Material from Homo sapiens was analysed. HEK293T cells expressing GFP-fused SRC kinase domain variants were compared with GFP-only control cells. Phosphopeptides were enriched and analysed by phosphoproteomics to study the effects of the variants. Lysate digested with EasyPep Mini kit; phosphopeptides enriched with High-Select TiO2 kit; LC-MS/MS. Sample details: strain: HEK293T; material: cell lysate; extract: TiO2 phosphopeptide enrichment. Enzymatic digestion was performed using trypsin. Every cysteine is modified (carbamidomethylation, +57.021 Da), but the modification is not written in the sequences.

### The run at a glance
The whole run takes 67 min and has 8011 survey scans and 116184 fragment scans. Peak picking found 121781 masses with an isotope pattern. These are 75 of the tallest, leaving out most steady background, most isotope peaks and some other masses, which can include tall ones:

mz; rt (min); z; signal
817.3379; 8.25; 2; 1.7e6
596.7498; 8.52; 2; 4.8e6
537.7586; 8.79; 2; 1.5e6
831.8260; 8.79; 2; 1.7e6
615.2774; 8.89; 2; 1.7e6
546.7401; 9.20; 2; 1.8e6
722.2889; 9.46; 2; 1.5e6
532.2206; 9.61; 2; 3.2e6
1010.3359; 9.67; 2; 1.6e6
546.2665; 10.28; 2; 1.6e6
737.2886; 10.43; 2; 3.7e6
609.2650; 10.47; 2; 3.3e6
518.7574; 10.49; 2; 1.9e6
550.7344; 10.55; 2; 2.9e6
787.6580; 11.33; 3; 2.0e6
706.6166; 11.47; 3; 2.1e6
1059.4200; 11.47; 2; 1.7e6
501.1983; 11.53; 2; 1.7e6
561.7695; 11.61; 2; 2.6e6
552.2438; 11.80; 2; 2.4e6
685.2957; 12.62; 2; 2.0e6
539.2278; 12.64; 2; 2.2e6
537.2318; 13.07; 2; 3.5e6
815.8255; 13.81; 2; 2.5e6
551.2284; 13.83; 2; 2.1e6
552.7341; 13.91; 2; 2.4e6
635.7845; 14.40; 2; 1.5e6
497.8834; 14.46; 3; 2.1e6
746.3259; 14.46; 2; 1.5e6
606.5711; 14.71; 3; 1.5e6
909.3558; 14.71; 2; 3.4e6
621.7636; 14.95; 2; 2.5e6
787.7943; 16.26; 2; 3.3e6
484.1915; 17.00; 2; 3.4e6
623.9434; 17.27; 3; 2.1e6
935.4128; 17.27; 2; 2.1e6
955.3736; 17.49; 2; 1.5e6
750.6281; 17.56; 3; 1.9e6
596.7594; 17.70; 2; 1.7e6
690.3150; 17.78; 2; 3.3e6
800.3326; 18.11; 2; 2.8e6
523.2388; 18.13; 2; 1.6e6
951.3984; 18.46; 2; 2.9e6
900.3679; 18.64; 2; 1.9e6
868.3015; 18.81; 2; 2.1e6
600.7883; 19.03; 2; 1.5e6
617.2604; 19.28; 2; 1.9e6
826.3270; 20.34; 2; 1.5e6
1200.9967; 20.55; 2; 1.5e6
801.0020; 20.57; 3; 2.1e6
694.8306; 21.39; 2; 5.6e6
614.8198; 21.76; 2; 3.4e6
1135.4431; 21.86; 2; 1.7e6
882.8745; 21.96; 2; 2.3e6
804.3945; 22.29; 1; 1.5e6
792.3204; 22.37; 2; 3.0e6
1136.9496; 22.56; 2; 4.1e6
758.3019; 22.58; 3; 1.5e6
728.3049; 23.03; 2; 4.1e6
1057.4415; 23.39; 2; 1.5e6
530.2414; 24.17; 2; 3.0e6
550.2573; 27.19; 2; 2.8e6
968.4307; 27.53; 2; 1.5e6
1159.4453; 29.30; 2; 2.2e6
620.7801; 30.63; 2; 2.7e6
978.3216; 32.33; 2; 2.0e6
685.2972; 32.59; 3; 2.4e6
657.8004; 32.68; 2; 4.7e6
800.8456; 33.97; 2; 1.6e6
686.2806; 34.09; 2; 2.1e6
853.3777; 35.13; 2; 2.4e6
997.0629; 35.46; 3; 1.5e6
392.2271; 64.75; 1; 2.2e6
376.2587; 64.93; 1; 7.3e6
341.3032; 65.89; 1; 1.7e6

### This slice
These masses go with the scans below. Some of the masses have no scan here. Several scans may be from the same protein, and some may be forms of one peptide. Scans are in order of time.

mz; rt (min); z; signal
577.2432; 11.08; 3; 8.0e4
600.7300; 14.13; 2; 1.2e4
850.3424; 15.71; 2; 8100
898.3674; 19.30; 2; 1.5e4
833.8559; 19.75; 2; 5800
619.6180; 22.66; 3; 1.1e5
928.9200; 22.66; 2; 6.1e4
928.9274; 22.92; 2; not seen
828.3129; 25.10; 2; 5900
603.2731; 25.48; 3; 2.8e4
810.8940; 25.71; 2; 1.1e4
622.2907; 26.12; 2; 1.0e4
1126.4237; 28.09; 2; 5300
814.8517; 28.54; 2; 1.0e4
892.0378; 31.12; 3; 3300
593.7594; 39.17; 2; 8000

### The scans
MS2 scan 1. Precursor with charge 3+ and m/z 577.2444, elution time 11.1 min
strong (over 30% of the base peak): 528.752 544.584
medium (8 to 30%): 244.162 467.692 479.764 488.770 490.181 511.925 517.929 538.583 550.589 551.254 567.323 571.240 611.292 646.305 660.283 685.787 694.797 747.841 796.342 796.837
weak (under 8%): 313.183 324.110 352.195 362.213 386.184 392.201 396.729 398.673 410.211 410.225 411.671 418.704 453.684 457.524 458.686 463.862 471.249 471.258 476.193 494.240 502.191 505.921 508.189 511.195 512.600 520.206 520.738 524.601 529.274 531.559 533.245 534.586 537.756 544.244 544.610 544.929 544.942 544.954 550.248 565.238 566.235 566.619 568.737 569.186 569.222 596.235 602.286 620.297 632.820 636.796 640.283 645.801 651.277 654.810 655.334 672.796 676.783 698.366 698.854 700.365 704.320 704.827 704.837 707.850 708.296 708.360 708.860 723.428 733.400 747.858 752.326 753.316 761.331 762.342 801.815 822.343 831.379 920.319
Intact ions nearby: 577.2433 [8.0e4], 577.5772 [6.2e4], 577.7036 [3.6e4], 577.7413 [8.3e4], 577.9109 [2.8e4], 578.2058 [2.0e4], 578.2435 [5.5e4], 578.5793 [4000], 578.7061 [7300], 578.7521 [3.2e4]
Candidate peptides:
- HSDSIARS(ph)PCKS(ph)PK - 0.65
- HSDS(ph)IARSPCKS(ph)PK - 0.20
- another sequence or form - 0.15
The fragments leave the site open.
Source protein: Serine/arginine-rich splicing factor 12 (SRSF12, Q8WXF0)
Ions assigned (best match):
| m/z | ion |
|---|---|
| 244.162 | y2+ |
| 313.183 | y3-H3PO4+ |
| 386.184 | internal-PCK |
| 398.673 | y6++ |
| 418.704 | b8-H3PO4++ |
| 458.686 | b8-H2O++ |
| 467.692 | b8++ |
| 531.559 | y13+++ |
| 544.584 | precursor-H3PO4+++ |
| 571.240 | precursor-H2O+++ |
| 596.235 | b10++ |
| 611.292 | b11-H3PO4++ |
| 651.277 | b11-H2O++ |
| 660.283 | b11++ |
| 694.797 | b12-H3PO4++ |
| 698.366 | y6-H3PO4+ |
| 704.320 | y12-H3PO4++ |
| 704.827 | y12-H3PO4++ isotope |
| 747.841 | y13-H3PO4++ |
| 753.316 | y12++ |
| 796.342 | y6+ |
| 796.837 | y13++ |

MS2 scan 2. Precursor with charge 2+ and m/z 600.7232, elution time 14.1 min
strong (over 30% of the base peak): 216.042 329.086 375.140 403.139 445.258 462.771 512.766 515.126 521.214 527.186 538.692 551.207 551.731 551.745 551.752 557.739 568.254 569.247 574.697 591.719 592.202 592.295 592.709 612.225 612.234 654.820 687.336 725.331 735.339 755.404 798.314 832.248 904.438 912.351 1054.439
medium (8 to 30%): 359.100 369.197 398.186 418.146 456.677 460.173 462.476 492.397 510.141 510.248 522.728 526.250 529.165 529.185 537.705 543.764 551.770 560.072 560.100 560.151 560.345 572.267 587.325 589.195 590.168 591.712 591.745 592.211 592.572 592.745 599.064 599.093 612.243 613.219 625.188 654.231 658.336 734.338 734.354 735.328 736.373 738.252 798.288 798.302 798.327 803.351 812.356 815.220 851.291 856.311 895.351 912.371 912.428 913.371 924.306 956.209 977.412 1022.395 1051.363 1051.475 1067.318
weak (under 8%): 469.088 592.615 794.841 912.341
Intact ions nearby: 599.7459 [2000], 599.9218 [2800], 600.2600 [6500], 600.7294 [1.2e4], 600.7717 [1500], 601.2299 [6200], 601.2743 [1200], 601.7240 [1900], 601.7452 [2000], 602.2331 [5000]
Candidate peptides:
- CQNWY(ph)HGR - 0.98
Source protein: Nucleosome-remodeling factor subunit BPTF (BPTF, Q12830)
Ions assigned:
| m/z | ion |
|---|---|
| 216.042 | Imm-Y(ph) |
| 369.197 | y3+ |
| 375.140 | a3+ |
| 403.139 | b3+ |
| 456.677 | y6++ |
| 551.731 | precursor-H3PO4++ |
| 591.719 | precursor-H2O++ |
| 592.211 | precursor-NH3++ |
| 612.225 | y4+ |
| 798.314 | y5+ |
| 815.220 | b5-NH3+ |
| 832.248 | b5+ |
| 912.351 | y6+ |

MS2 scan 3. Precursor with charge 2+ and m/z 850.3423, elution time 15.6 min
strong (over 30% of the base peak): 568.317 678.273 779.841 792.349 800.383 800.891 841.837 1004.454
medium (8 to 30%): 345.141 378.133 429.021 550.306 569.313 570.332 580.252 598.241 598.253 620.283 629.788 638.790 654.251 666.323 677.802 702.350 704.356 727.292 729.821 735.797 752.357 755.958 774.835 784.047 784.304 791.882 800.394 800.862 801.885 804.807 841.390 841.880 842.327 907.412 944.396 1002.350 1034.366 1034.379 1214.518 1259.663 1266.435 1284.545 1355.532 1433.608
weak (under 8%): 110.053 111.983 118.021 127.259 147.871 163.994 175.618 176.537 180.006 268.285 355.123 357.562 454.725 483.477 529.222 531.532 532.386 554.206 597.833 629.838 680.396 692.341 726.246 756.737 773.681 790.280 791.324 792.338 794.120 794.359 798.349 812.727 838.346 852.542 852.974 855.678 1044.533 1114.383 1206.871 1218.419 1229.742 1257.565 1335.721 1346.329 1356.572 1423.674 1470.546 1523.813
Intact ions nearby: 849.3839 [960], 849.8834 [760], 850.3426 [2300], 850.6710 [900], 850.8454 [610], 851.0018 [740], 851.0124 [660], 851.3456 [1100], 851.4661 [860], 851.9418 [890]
Candidate peptides:
- TQDPSS(ph)PGTT(ph)PPQAR - 0.70
- TQDPSS(ph)PGT(ph)TPPQAR - 0.25
The fragments leave the site open.
Source protein: Chromatin assembly factor 1 subunit B (CHAF1B, Q13112)
Ions assigned (best match):
| m/z | ion |
|---|---|
| 345.141 | b3+ |
| 529.222 | b5+ |
| 568.317 | y5+ |
| 598.253 | b6-H3PO4+ |
| 678.273 | y12++ |
| 735.797 | y13++ |
| 841.837 | precursor-NH3++ |
| 907.412 | y8+ |
| 1004.454 | y9+ |
| 1034.379 | b10-H3PO4+ |
| 1257.565 | y12-H3PO4+ |
| 1355.532 | y12+ |
| 1356.572 | b13-H3PO4+ |
| 1470.546 | y13+ |

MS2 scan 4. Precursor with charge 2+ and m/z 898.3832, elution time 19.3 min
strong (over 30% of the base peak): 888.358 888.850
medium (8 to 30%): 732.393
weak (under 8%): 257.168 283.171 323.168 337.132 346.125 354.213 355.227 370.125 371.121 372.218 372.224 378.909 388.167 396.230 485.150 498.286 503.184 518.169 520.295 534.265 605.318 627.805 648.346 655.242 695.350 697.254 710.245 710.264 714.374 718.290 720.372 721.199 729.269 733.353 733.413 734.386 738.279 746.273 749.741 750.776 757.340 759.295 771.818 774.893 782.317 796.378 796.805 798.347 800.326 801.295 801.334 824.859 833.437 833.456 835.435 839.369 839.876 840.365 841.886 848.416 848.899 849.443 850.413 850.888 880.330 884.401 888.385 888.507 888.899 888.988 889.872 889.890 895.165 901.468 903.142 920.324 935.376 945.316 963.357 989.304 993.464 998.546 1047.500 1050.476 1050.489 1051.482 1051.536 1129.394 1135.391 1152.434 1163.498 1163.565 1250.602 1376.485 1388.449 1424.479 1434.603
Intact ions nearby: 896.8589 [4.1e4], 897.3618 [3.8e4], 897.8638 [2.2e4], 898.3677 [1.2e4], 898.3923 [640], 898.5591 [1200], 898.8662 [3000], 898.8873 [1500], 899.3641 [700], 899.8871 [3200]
Candidate peptides:
- YS(ph)SGASIGCTPTSTQAK - 0.60
- YSS(ph)GASIGCTPTSTQAK - 0.15
- YSSGAS(ph)IGCTPTSTQAK - 0.15
The fragments leave the site open.
Source protein: Armadillo repeat-containing protein 6 (ARMC6, Q6NXE6)
Ions assigned (best match):
| m/z | ion |
|---|---|
| 714.374 | y7-H2O+ |
| 732.393 | y7+ |
| 733.353 | y15++ |
| 746.273 | b7+ |
| 833.437 | y8+ |
| 889.872 | precursor-NH3++ |
| 945.316 | b9-H2O+ |
| 993.464 | y9+ |
| 1050.489 | y10+ |
| 1163.565 | y11+ |
| 1250.602 | y12+ |

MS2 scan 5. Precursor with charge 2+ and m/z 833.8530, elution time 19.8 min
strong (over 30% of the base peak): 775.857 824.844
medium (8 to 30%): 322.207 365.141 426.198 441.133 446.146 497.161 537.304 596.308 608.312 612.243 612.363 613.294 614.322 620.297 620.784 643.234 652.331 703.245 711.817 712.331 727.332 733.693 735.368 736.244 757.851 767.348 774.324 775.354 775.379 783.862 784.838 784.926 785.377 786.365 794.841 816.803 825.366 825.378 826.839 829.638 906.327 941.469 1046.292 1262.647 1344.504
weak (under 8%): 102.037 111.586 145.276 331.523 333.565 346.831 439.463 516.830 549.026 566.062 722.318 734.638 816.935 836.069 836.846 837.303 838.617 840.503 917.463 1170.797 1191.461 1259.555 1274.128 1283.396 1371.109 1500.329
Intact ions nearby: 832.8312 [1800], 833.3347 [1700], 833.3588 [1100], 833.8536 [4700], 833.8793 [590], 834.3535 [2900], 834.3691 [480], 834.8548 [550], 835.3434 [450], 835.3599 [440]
Candidate peptides:
- EDSNS(ph)LTLNHEAEK - 0.55
- EDS(ph)NSLTLNHEAEK - 0.30
The fragments leave the site open.
Source protein: Rab9 effector protein with kelch motifs (RABEPK, Q7Z6M1)
Ions assigned (best match):
| m/z | ion |
|---|---|
| 446.146 | b4+ |
| 613.294 | y5+ |
| 711.817 | y12++ |
| 727.332 | y6+ |
| 824.844 | precursor-H2O++ |
| 941.469 | y8+ |
| 1191.461 | b10+ |

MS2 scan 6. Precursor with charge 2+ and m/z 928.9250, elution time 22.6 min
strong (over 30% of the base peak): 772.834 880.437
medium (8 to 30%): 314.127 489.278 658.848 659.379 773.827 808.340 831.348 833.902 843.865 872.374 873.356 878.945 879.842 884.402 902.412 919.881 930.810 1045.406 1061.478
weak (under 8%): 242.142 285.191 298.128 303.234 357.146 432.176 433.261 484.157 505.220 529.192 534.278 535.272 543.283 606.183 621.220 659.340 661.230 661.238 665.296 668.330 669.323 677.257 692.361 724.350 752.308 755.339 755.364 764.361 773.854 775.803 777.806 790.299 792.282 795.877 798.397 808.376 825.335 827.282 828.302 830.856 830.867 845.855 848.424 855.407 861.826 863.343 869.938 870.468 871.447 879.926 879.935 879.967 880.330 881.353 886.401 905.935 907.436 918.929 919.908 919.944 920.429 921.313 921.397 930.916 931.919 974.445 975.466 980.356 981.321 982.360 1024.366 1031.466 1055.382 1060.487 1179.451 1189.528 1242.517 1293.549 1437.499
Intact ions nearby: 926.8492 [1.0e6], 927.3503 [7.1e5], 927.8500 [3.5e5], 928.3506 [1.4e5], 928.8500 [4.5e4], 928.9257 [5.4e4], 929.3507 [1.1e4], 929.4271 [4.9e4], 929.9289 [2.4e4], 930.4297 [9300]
Candidate peptides:
- LGAAPEEESAY(ph)VAGEKR - 0.99
Source protein: NSFL1 cofactor p47 (NSFL1C, Q9UNZ2)
Ions assigned:
| m/z | ion |
|---|---|
| 489.278 | y4+ |
| 543.283 | y5-NH3+ |
| 659.379 | y6+ |
| 668.330 | b7+ |
| 772.834 | y13++ |
| 808.340 | y14++ |
| 843.865 | y15++ |
| 872.374 | y16++ |
| 879.935 | precursor-H3PO4++ |
| 884.402 | b9+ |
| 902.412 | y7+ |
| 919.908 | precursor-H2O++ |
| 920.429 | precursor-NH3++ |
| 1060.487 | y9+ |
| 1189.528 | y10+ |

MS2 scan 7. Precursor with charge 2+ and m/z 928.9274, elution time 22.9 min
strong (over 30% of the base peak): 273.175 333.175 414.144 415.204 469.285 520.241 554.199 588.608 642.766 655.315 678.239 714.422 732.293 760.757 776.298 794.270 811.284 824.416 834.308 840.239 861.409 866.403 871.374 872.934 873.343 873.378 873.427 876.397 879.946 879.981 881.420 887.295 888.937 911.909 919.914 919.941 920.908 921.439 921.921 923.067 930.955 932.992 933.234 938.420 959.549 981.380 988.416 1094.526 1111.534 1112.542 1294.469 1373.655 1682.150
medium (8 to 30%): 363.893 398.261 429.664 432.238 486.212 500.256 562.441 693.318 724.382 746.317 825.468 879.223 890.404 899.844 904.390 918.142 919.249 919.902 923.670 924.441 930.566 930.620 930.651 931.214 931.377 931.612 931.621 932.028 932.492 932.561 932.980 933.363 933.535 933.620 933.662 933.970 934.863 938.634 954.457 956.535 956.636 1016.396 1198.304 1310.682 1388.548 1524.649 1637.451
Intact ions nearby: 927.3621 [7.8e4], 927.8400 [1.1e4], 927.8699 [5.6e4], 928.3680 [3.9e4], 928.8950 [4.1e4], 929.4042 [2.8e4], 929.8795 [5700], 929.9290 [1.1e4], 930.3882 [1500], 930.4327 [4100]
Candidate peptides: unassigned

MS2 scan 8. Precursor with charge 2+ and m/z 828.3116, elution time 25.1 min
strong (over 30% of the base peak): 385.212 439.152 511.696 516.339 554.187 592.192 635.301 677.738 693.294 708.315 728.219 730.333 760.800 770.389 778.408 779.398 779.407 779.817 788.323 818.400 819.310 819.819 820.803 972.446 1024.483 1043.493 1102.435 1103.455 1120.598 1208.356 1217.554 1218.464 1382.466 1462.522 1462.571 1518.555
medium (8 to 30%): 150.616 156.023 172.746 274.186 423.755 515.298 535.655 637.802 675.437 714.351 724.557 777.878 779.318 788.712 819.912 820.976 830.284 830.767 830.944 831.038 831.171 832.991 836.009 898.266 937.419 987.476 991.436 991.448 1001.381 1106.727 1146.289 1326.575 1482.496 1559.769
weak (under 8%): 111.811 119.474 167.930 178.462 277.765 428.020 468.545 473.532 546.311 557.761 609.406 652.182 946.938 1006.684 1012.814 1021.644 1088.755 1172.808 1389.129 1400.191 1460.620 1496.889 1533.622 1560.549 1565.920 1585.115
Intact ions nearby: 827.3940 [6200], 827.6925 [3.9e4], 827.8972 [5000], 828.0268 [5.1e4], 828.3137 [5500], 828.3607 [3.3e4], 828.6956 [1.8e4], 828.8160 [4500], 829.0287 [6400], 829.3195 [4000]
Candidate peptides:
- HGDEDTY(ph)Y(ph)LQVR - 0.99
Source protein: Tumor protein p73 (TP73, O15350)
Ions assigned:
| m/z | ion |
|---|---|
| 274.186 | y2+ |
| 385.212 | y3-NH3+ |
| 439.152 | b4+ |
| 554.187 | b5+ |
| 779.318 | precursor-H3PO4++ |
| 779.817 | precursor-H3PO4++ isotope |
| 819.310 | precursor-H2O++ |
| 819.819 | precursor-H2O++ isotope |
| 898.266 | b7+ |
| 1001.381 | y6+ |
| 1102.435 | y7+ |
| 1518.555 | y11+ |

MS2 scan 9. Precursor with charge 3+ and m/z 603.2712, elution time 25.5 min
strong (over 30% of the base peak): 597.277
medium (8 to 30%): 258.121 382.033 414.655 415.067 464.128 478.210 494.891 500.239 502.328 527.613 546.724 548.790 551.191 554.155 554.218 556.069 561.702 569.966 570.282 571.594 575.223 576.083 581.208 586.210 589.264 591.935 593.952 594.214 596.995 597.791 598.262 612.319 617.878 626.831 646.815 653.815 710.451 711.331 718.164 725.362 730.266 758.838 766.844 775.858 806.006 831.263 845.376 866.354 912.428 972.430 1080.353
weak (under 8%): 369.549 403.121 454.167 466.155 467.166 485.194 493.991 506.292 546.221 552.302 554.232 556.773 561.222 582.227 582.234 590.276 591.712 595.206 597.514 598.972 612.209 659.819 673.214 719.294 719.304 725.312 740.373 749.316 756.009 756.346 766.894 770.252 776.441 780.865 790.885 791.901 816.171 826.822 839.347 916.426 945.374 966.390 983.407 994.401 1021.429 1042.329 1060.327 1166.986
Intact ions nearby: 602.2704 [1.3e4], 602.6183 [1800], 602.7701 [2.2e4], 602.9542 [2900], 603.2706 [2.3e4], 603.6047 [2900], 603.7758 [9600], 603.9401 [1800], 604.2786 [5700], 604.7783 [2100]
Candidate peptides:
- EQEDLPLY(ph)QHQATR - 0.99
Source protein: InaD-like protein (PATJ, Q8NI35)
Ions assigned:
| m/z | ion |
|---|---|
| 597.277 | y9++ |
| 612.319 | y5+ |
| 653.815 | y10++ |
| 711.331 | y11++ |
| 740.373 | y6+ |
| 766.844 | y12-H2O++ |
| 775.858 | y12++ |
| 966.390 | y7-NH3+ |
| 983.407 | y7+ |

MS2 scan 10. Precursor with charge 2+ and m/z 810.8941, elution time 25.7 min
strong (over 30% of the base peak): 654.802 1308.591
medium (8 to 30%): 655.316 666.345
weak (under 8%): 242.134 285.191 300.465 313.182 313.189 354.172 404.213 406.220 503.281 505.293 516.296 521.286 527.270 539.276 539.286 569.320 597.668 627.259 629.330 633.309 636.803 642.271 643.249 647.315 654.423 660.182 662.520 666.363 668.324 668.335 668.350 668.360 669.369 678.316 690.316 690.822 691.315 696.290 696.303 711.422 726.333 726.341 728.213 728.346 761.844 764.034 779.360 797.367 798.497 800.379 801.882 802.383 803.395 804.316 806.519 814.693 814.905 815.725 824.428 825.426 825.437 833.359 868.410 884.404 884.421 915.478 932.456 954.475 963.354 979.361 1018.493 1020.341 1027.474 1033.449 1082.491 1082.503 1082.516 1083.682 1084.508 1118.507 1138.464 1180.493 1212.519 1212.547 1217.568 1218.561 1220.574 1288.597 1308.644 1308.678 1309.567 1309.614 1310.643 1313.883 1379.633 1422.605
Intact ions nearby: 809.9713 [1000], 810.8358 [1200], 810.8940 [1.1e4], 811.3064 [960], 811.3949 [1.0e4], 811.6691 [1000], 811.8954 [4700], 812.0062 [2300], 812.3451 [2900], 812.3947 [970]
Against scan 6, this peptide measures about 236.06 Da lighter. The peaks in common include that scan's b7+ and b9+. Moved by the same mass, divided by the ion's charge: scan 6's y7+ to 666.345 (y6+ here), y9+ to 824.428 (y8+ here), y13++ to 654.802 (y12++ here), y14++ to 690.316 (y13++ here).
Candidate peptides:
- LGAAPEEESAYVAGEK - 0.99
Source protein: NSFL1 cofactor p47 (NSFL1C, Q9UNZ2)
Ions assigned:
| m/z | ion |
|---|---|
| 285.191 | a4+ |
| 313.189 | b4+ |
| 404.213 | y4+ |
| 503.281 | y5+ |
| 539.286 | b6+ |
| 654.802 | y12++ |
| 666.345 | y6+ |
| 668.324 | b7+ |
| 690.316 | y13++ |
| 779.360 | b8-H2O+ |
| 797.367 | b8+ |
| 801.882 | precursor-H2O++ |
| 802.383 | precursor-NH3++ |
| 824.428 | y8+ |
| 884.404 | b9+ |
| 1082.503 | y10+ |
| 1118.507 | b11+ |
| 1217.568 | b12+ |
| 1288.597 | b13+ |
| 1308.591 | y12+ |
| 1379.633 | y13+ |

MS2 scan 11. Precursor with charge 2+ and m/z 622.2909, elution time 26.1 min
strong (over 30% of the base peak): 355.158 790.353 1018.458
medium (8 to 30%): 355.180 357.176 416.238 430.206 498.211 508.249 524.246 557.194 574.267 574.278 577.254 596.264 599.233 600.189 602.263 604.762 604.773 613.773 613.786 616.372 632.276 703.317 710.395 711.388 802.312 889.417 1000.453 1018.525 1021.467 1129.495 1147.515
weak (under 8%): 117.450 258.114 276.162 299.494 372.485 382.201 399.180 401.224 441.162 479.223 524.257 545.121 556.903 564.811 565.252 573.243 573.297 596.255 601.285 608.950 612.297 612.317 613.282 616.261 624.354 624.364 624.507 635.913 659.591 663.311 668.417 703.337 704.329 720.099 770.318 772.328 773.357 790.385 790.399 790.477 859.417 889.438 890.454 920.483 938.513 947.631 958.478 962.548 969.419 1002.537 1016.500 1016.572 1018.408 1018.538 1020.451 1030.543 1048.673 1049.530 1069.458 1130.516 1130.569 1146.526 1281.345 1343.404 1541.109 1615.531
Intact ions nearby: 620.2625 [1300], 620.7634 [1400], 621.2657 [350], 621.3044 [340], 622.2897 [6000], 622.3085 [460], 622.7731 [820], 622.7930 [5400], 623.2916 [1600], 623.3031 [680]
Candidate peptides:
- PQEVSAY(ph)LTR - 0.99
Source protein: Armadillo repeat-containing protein 6 (ARMC6, Q6NXE6)
Ions assigned:
| m/z | ion |
|---|---|
| 276.162 | y2+ |
| 355.158 | b3+ |
| 357.176 | internal-QEV |
| 565.252 | y9-NH3++ |
| 573.297 | precursor-H3PO4++ |
| 612.297 | b6+ |
| 613.282 | precursor-H2O++ |
| 613.773 | precursor-NH3++ |
| 632.276 | y4+ |
| 703.317 | y5+ |
| 772.328 | y6-H2O+ |
| 790.353 | y6+ |
| 889.417 | y7+ |
| 1000.453 | y8-H2O+ |
| 1018.458 | y8+ |
| 1069.458 | b9+ |
| 1129.495 | y9-NH3+ |
| 1146.526 | y9+ |

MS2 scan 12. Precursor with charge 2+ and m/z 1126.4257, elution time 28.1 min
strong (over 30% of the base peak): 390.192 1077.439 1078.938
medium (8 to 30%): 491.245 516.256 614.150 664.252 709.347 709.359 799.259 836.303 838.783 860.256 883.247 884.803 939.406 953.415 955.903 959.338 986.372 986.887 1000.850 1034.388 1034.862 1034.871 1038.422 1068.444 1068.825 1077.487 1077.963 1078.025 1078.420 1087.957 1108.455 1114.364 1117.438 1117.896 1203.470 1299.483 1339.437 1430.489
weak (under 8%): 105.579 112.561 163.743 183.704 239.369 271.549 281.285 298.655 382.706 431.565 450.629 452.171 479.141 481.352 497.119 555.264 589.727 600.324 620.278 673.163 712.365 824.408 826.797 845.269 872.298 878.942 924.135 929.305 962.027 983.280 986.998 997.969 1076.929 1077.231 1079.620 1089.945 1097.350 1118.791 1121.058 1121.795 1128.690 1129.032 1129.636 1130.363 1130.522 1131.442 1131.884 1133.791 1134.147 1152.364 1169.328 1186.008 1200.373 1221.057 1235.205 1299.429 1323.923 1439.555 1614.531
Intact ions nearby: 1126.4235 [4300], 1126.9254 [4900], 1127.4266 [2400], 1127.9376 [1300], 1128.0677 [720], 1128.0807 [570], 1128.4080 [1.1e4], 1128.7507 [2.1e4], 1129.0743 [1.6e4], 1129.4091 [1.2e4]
Candidate peptides:
- ALTDDS(ph)DENEEEDAFTDQK - 0.75
- ALT(ph)DDSDENEEEDAFTDQK - 0.10
The fragments leave the site open.
Source protein: InaD-like protein (PATJ, Q8NI35)
Ions assigned (best match):
| m/z | ion |
|---|---|
| 390.192 | y3+ |
| 491.245 | y4+ |
| 709.347 | y6+ |
| 953.415 | y8+ |
| 1077.439 | precursor-H3PO4++ |
| 1117.896 | precursor-NH3++ |
| 1152.364 | b10-H2O+ |
| 1299.429 | b11+ |
| 1614.531 | b14+ |

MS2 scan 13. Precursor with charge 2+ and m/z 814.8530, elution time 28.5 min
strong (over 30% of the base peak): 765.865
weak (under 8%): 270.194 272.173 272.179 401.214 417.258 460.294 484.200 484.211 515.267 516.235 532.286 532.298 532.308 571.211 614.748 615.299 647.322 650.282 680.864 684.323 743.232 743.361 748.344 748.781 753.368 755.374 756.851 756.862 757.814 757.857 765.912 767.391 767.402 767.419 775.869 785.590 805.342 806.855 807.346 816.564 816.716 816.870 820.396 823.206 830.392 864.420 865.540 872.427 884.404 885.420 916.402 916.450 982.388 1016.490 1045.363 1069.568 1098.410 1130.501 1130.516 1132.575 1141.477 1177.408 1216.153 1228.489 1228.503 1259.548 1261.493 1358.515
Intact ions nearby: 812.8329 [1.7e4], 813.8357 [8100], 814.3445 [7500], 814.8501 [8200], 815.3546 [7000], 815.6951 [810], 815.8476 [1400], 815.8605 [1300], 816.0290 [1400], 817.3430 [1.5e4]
Candidate peptides:
- RLFDDEAS(ph)VDEPR - 0.99
Source protein: InaD-like protein (PATJ, Q8NI35)
Ions assigned:
| m/z | ion |
|---|---|
| 270.194 | b2+ |
| 272.173 | y2+ |
| 401.214 | y3+ |
| 417.258 | b3+ |
| 515.267 | b4-NH3+ |
| 516.235 | y4+ |
| 532.286 | b4+ |
| 614.748 | b10++ |
| 615.299 | y5+ |
| 647.322 | b5+ |
| 684.323 | y6-H3PO4+ |
| 755.374 | y7-H3PO4+ |
| 765.865 | precursor-H3PO4++ |
| 884.404 | y8-H3PO4+ |
| 916.402 | b8-H3PO4+ |
| 982.388 | y8+ |
| 1130.516 | b10-H3PO4+ |
| 1228.489 | b10+ |
| 1259.548 | b11-H3PO4+ |

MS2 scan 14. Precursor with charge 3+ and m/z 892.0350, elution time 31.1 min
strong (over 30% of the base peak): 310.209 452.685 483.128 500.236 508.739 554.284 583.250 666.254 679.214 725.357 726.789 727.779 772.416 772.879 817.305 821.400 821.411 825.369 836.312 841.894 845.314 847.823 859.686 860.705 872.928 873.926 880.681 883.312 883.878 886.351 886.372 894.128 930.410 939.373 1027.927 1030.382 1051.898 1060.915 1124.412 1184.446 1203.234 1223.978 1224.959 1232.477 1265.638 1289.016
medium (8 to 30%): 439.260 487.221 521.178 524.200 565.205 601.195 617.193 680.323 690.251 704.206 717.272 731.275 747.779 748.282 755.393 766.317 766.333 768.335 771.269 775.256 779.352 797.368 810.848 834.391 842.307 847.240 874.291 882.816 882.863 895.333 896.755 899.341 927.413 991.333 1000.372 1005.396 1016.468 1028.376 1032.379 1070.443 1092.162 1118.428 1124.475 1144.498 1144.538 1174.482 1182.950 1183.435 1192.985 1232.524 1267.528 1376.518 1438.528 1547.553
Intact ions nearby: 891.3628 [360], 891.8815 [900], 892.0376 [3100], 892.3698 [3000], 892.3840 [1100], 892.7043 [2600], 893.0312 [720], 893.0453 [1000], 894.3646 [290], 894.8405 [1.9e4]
Candidate peptides:
- PLVEDNEEESCY(ph)ILHSSSNEDK - 0.85
- another sequence or form - 0.15
Source protein: InaD-like protein (PATJ, Q8NI35)
Ions assigned:
| m/z | ion |
|---|---|
| 310.209 | b3+ |
| 439.260 | b4+ |
| 487.221 | y4-H2O+ |
| 508.739 | y9++ |
| 554.284 | b5+ |
| 766.317 | y7+ |
| 779.352 | b7-H2O+ |
| 797.368 | b7+ |
| 859.686 | y21+++ |
| 886.351 | precursor-NH3+++ |
| 939.373 | y15++ |
| 1016.468 | y9+ |
| 1051.898 | y17-H2O++ |
| 1060.915 | y17++ |
| 1118.428 | y18++ |
| 1124.475 | b10-H2O+ |
| 1182.950 | y19++ |
| 1223.978 | y20-NH3++ |
| 1232.477 | y20++ |
| 1289.016 | y21++ |

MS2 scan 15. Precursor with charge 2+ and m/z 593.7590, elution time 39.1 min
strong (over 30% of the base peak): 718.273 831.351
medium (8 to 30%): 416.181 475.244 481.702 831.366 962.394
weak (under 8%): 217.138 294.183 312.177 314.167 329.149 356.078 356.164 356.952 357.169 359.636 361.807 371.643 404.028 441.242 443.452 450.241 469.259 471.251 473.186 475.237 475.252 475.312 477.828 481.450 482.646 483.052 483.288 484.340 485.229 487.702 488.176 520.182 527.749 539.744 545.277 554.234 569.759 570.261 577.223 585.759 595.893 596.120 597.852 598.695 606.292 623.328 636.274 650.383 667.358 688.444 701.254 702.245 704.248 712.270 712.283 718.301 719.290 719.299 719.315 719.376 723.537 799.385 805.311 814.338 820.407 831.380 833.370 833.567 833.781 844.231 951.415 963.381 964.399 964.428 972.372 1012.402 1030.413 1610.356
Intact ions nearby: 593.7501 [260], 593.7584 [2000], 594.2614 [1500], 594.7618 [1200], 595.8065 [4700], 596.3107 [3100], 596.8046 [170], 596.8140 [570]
Candidate peptides:
- (pyro)-QLMLY(ph)YHR - 0.98
Source protein: Cilia- and flagella-associated protein 298 (CFAP298, P57076)
Ions assigned:
| m/z | ion |
|---|---|
| 312.177 | y2+ |
| 356.164 | b3+ |
| 359.636 | y4++ |
| 416.181 | y5++ |
| 473.186 | y6-NH3++ |
| 475.244 | y3+ |
| 481.702 | y6++ |
| 520.182 | internal-LY(ph)Y |
| 712.283 | b5+ |
| 718.273 | y4+ |
| 814.338 | y5-NH3+ |
| 831.351 | y5+ |
| 962.394 | y6+ |
| 1012.402 | b7+ |

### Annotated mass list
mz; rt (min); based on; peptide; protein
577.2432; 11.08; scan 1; HSDSIARS(ph)PCKS(ph)PK (site uncertain); SRSF12
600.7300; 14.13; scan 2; CQNWY(ph)HGR; BPTF
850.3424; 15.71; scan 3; TQDPSS(ph)PGTT(ph)PPQAR (site uncertain); CHAF1B
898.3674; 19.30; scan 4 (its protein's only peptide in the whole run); YS(ph)SGASIGCTPTSTQAK (site uncertain); ARMC6 (rests on one peptide)
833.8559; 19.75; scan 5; EDSNS(ph)LTLNHEAEK (site uncertain); RABEPK
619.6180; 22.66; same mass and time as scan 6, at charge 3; LGAAPEEESAY(ph)VAGEKR; NSFL1C
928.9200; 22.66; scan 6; LGAAPEEESAY(ph)VAGEKR; NSFL1C
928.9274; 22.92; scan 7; not assigned; -
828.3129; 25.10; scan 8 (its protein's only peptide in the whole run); HGDEDTY(ph)Y(ph)LQVR; TP73 (rests on one peptide)
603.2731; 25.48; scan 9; EQEDLPLY(ph)QHQATR; PATJ
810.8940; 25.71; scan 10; LGAAPEEESAYVAGEK; NSFL1C
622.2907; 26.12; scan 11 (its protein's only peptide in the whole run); PQEVSAY(ph)LTR; ARMC6 (rests on one peptide)
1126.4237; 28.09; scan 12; ALTDDS(ph)DENEEEDAFTDQK (site uncertain); PATJ
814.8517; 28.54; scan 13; RLFDDEAS(ph)VDEPR; PATJ
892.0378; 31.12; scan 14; PLVEDNEEESCY(ph)ILHSSSNEDK; PATJ
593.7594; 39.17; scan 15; (pyro)-QLMLY(ph)YHR; CFAP298

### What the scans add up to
- Scans 4 and 11: 2 peptides of Armadillo repeat-containing protein 6 (ARMC6, Q6NXE6). These scans cover residues 9-25 and 107-116 of its 501 residues.
- Scans 6 and 10: 2 peptides of NSFL1 cofactor p47 (NSFL1C, Q9UNZ2). These scans cover residues 157-173 of its 370 residues.
- Scans 9, 12, 13 and 14: 4 peptides of InaD-like protein (PATJ, Q8NI35). These scans cover residues 638-650, 772-793, 1010-1023 and 1207-1225 of its 1801 residues.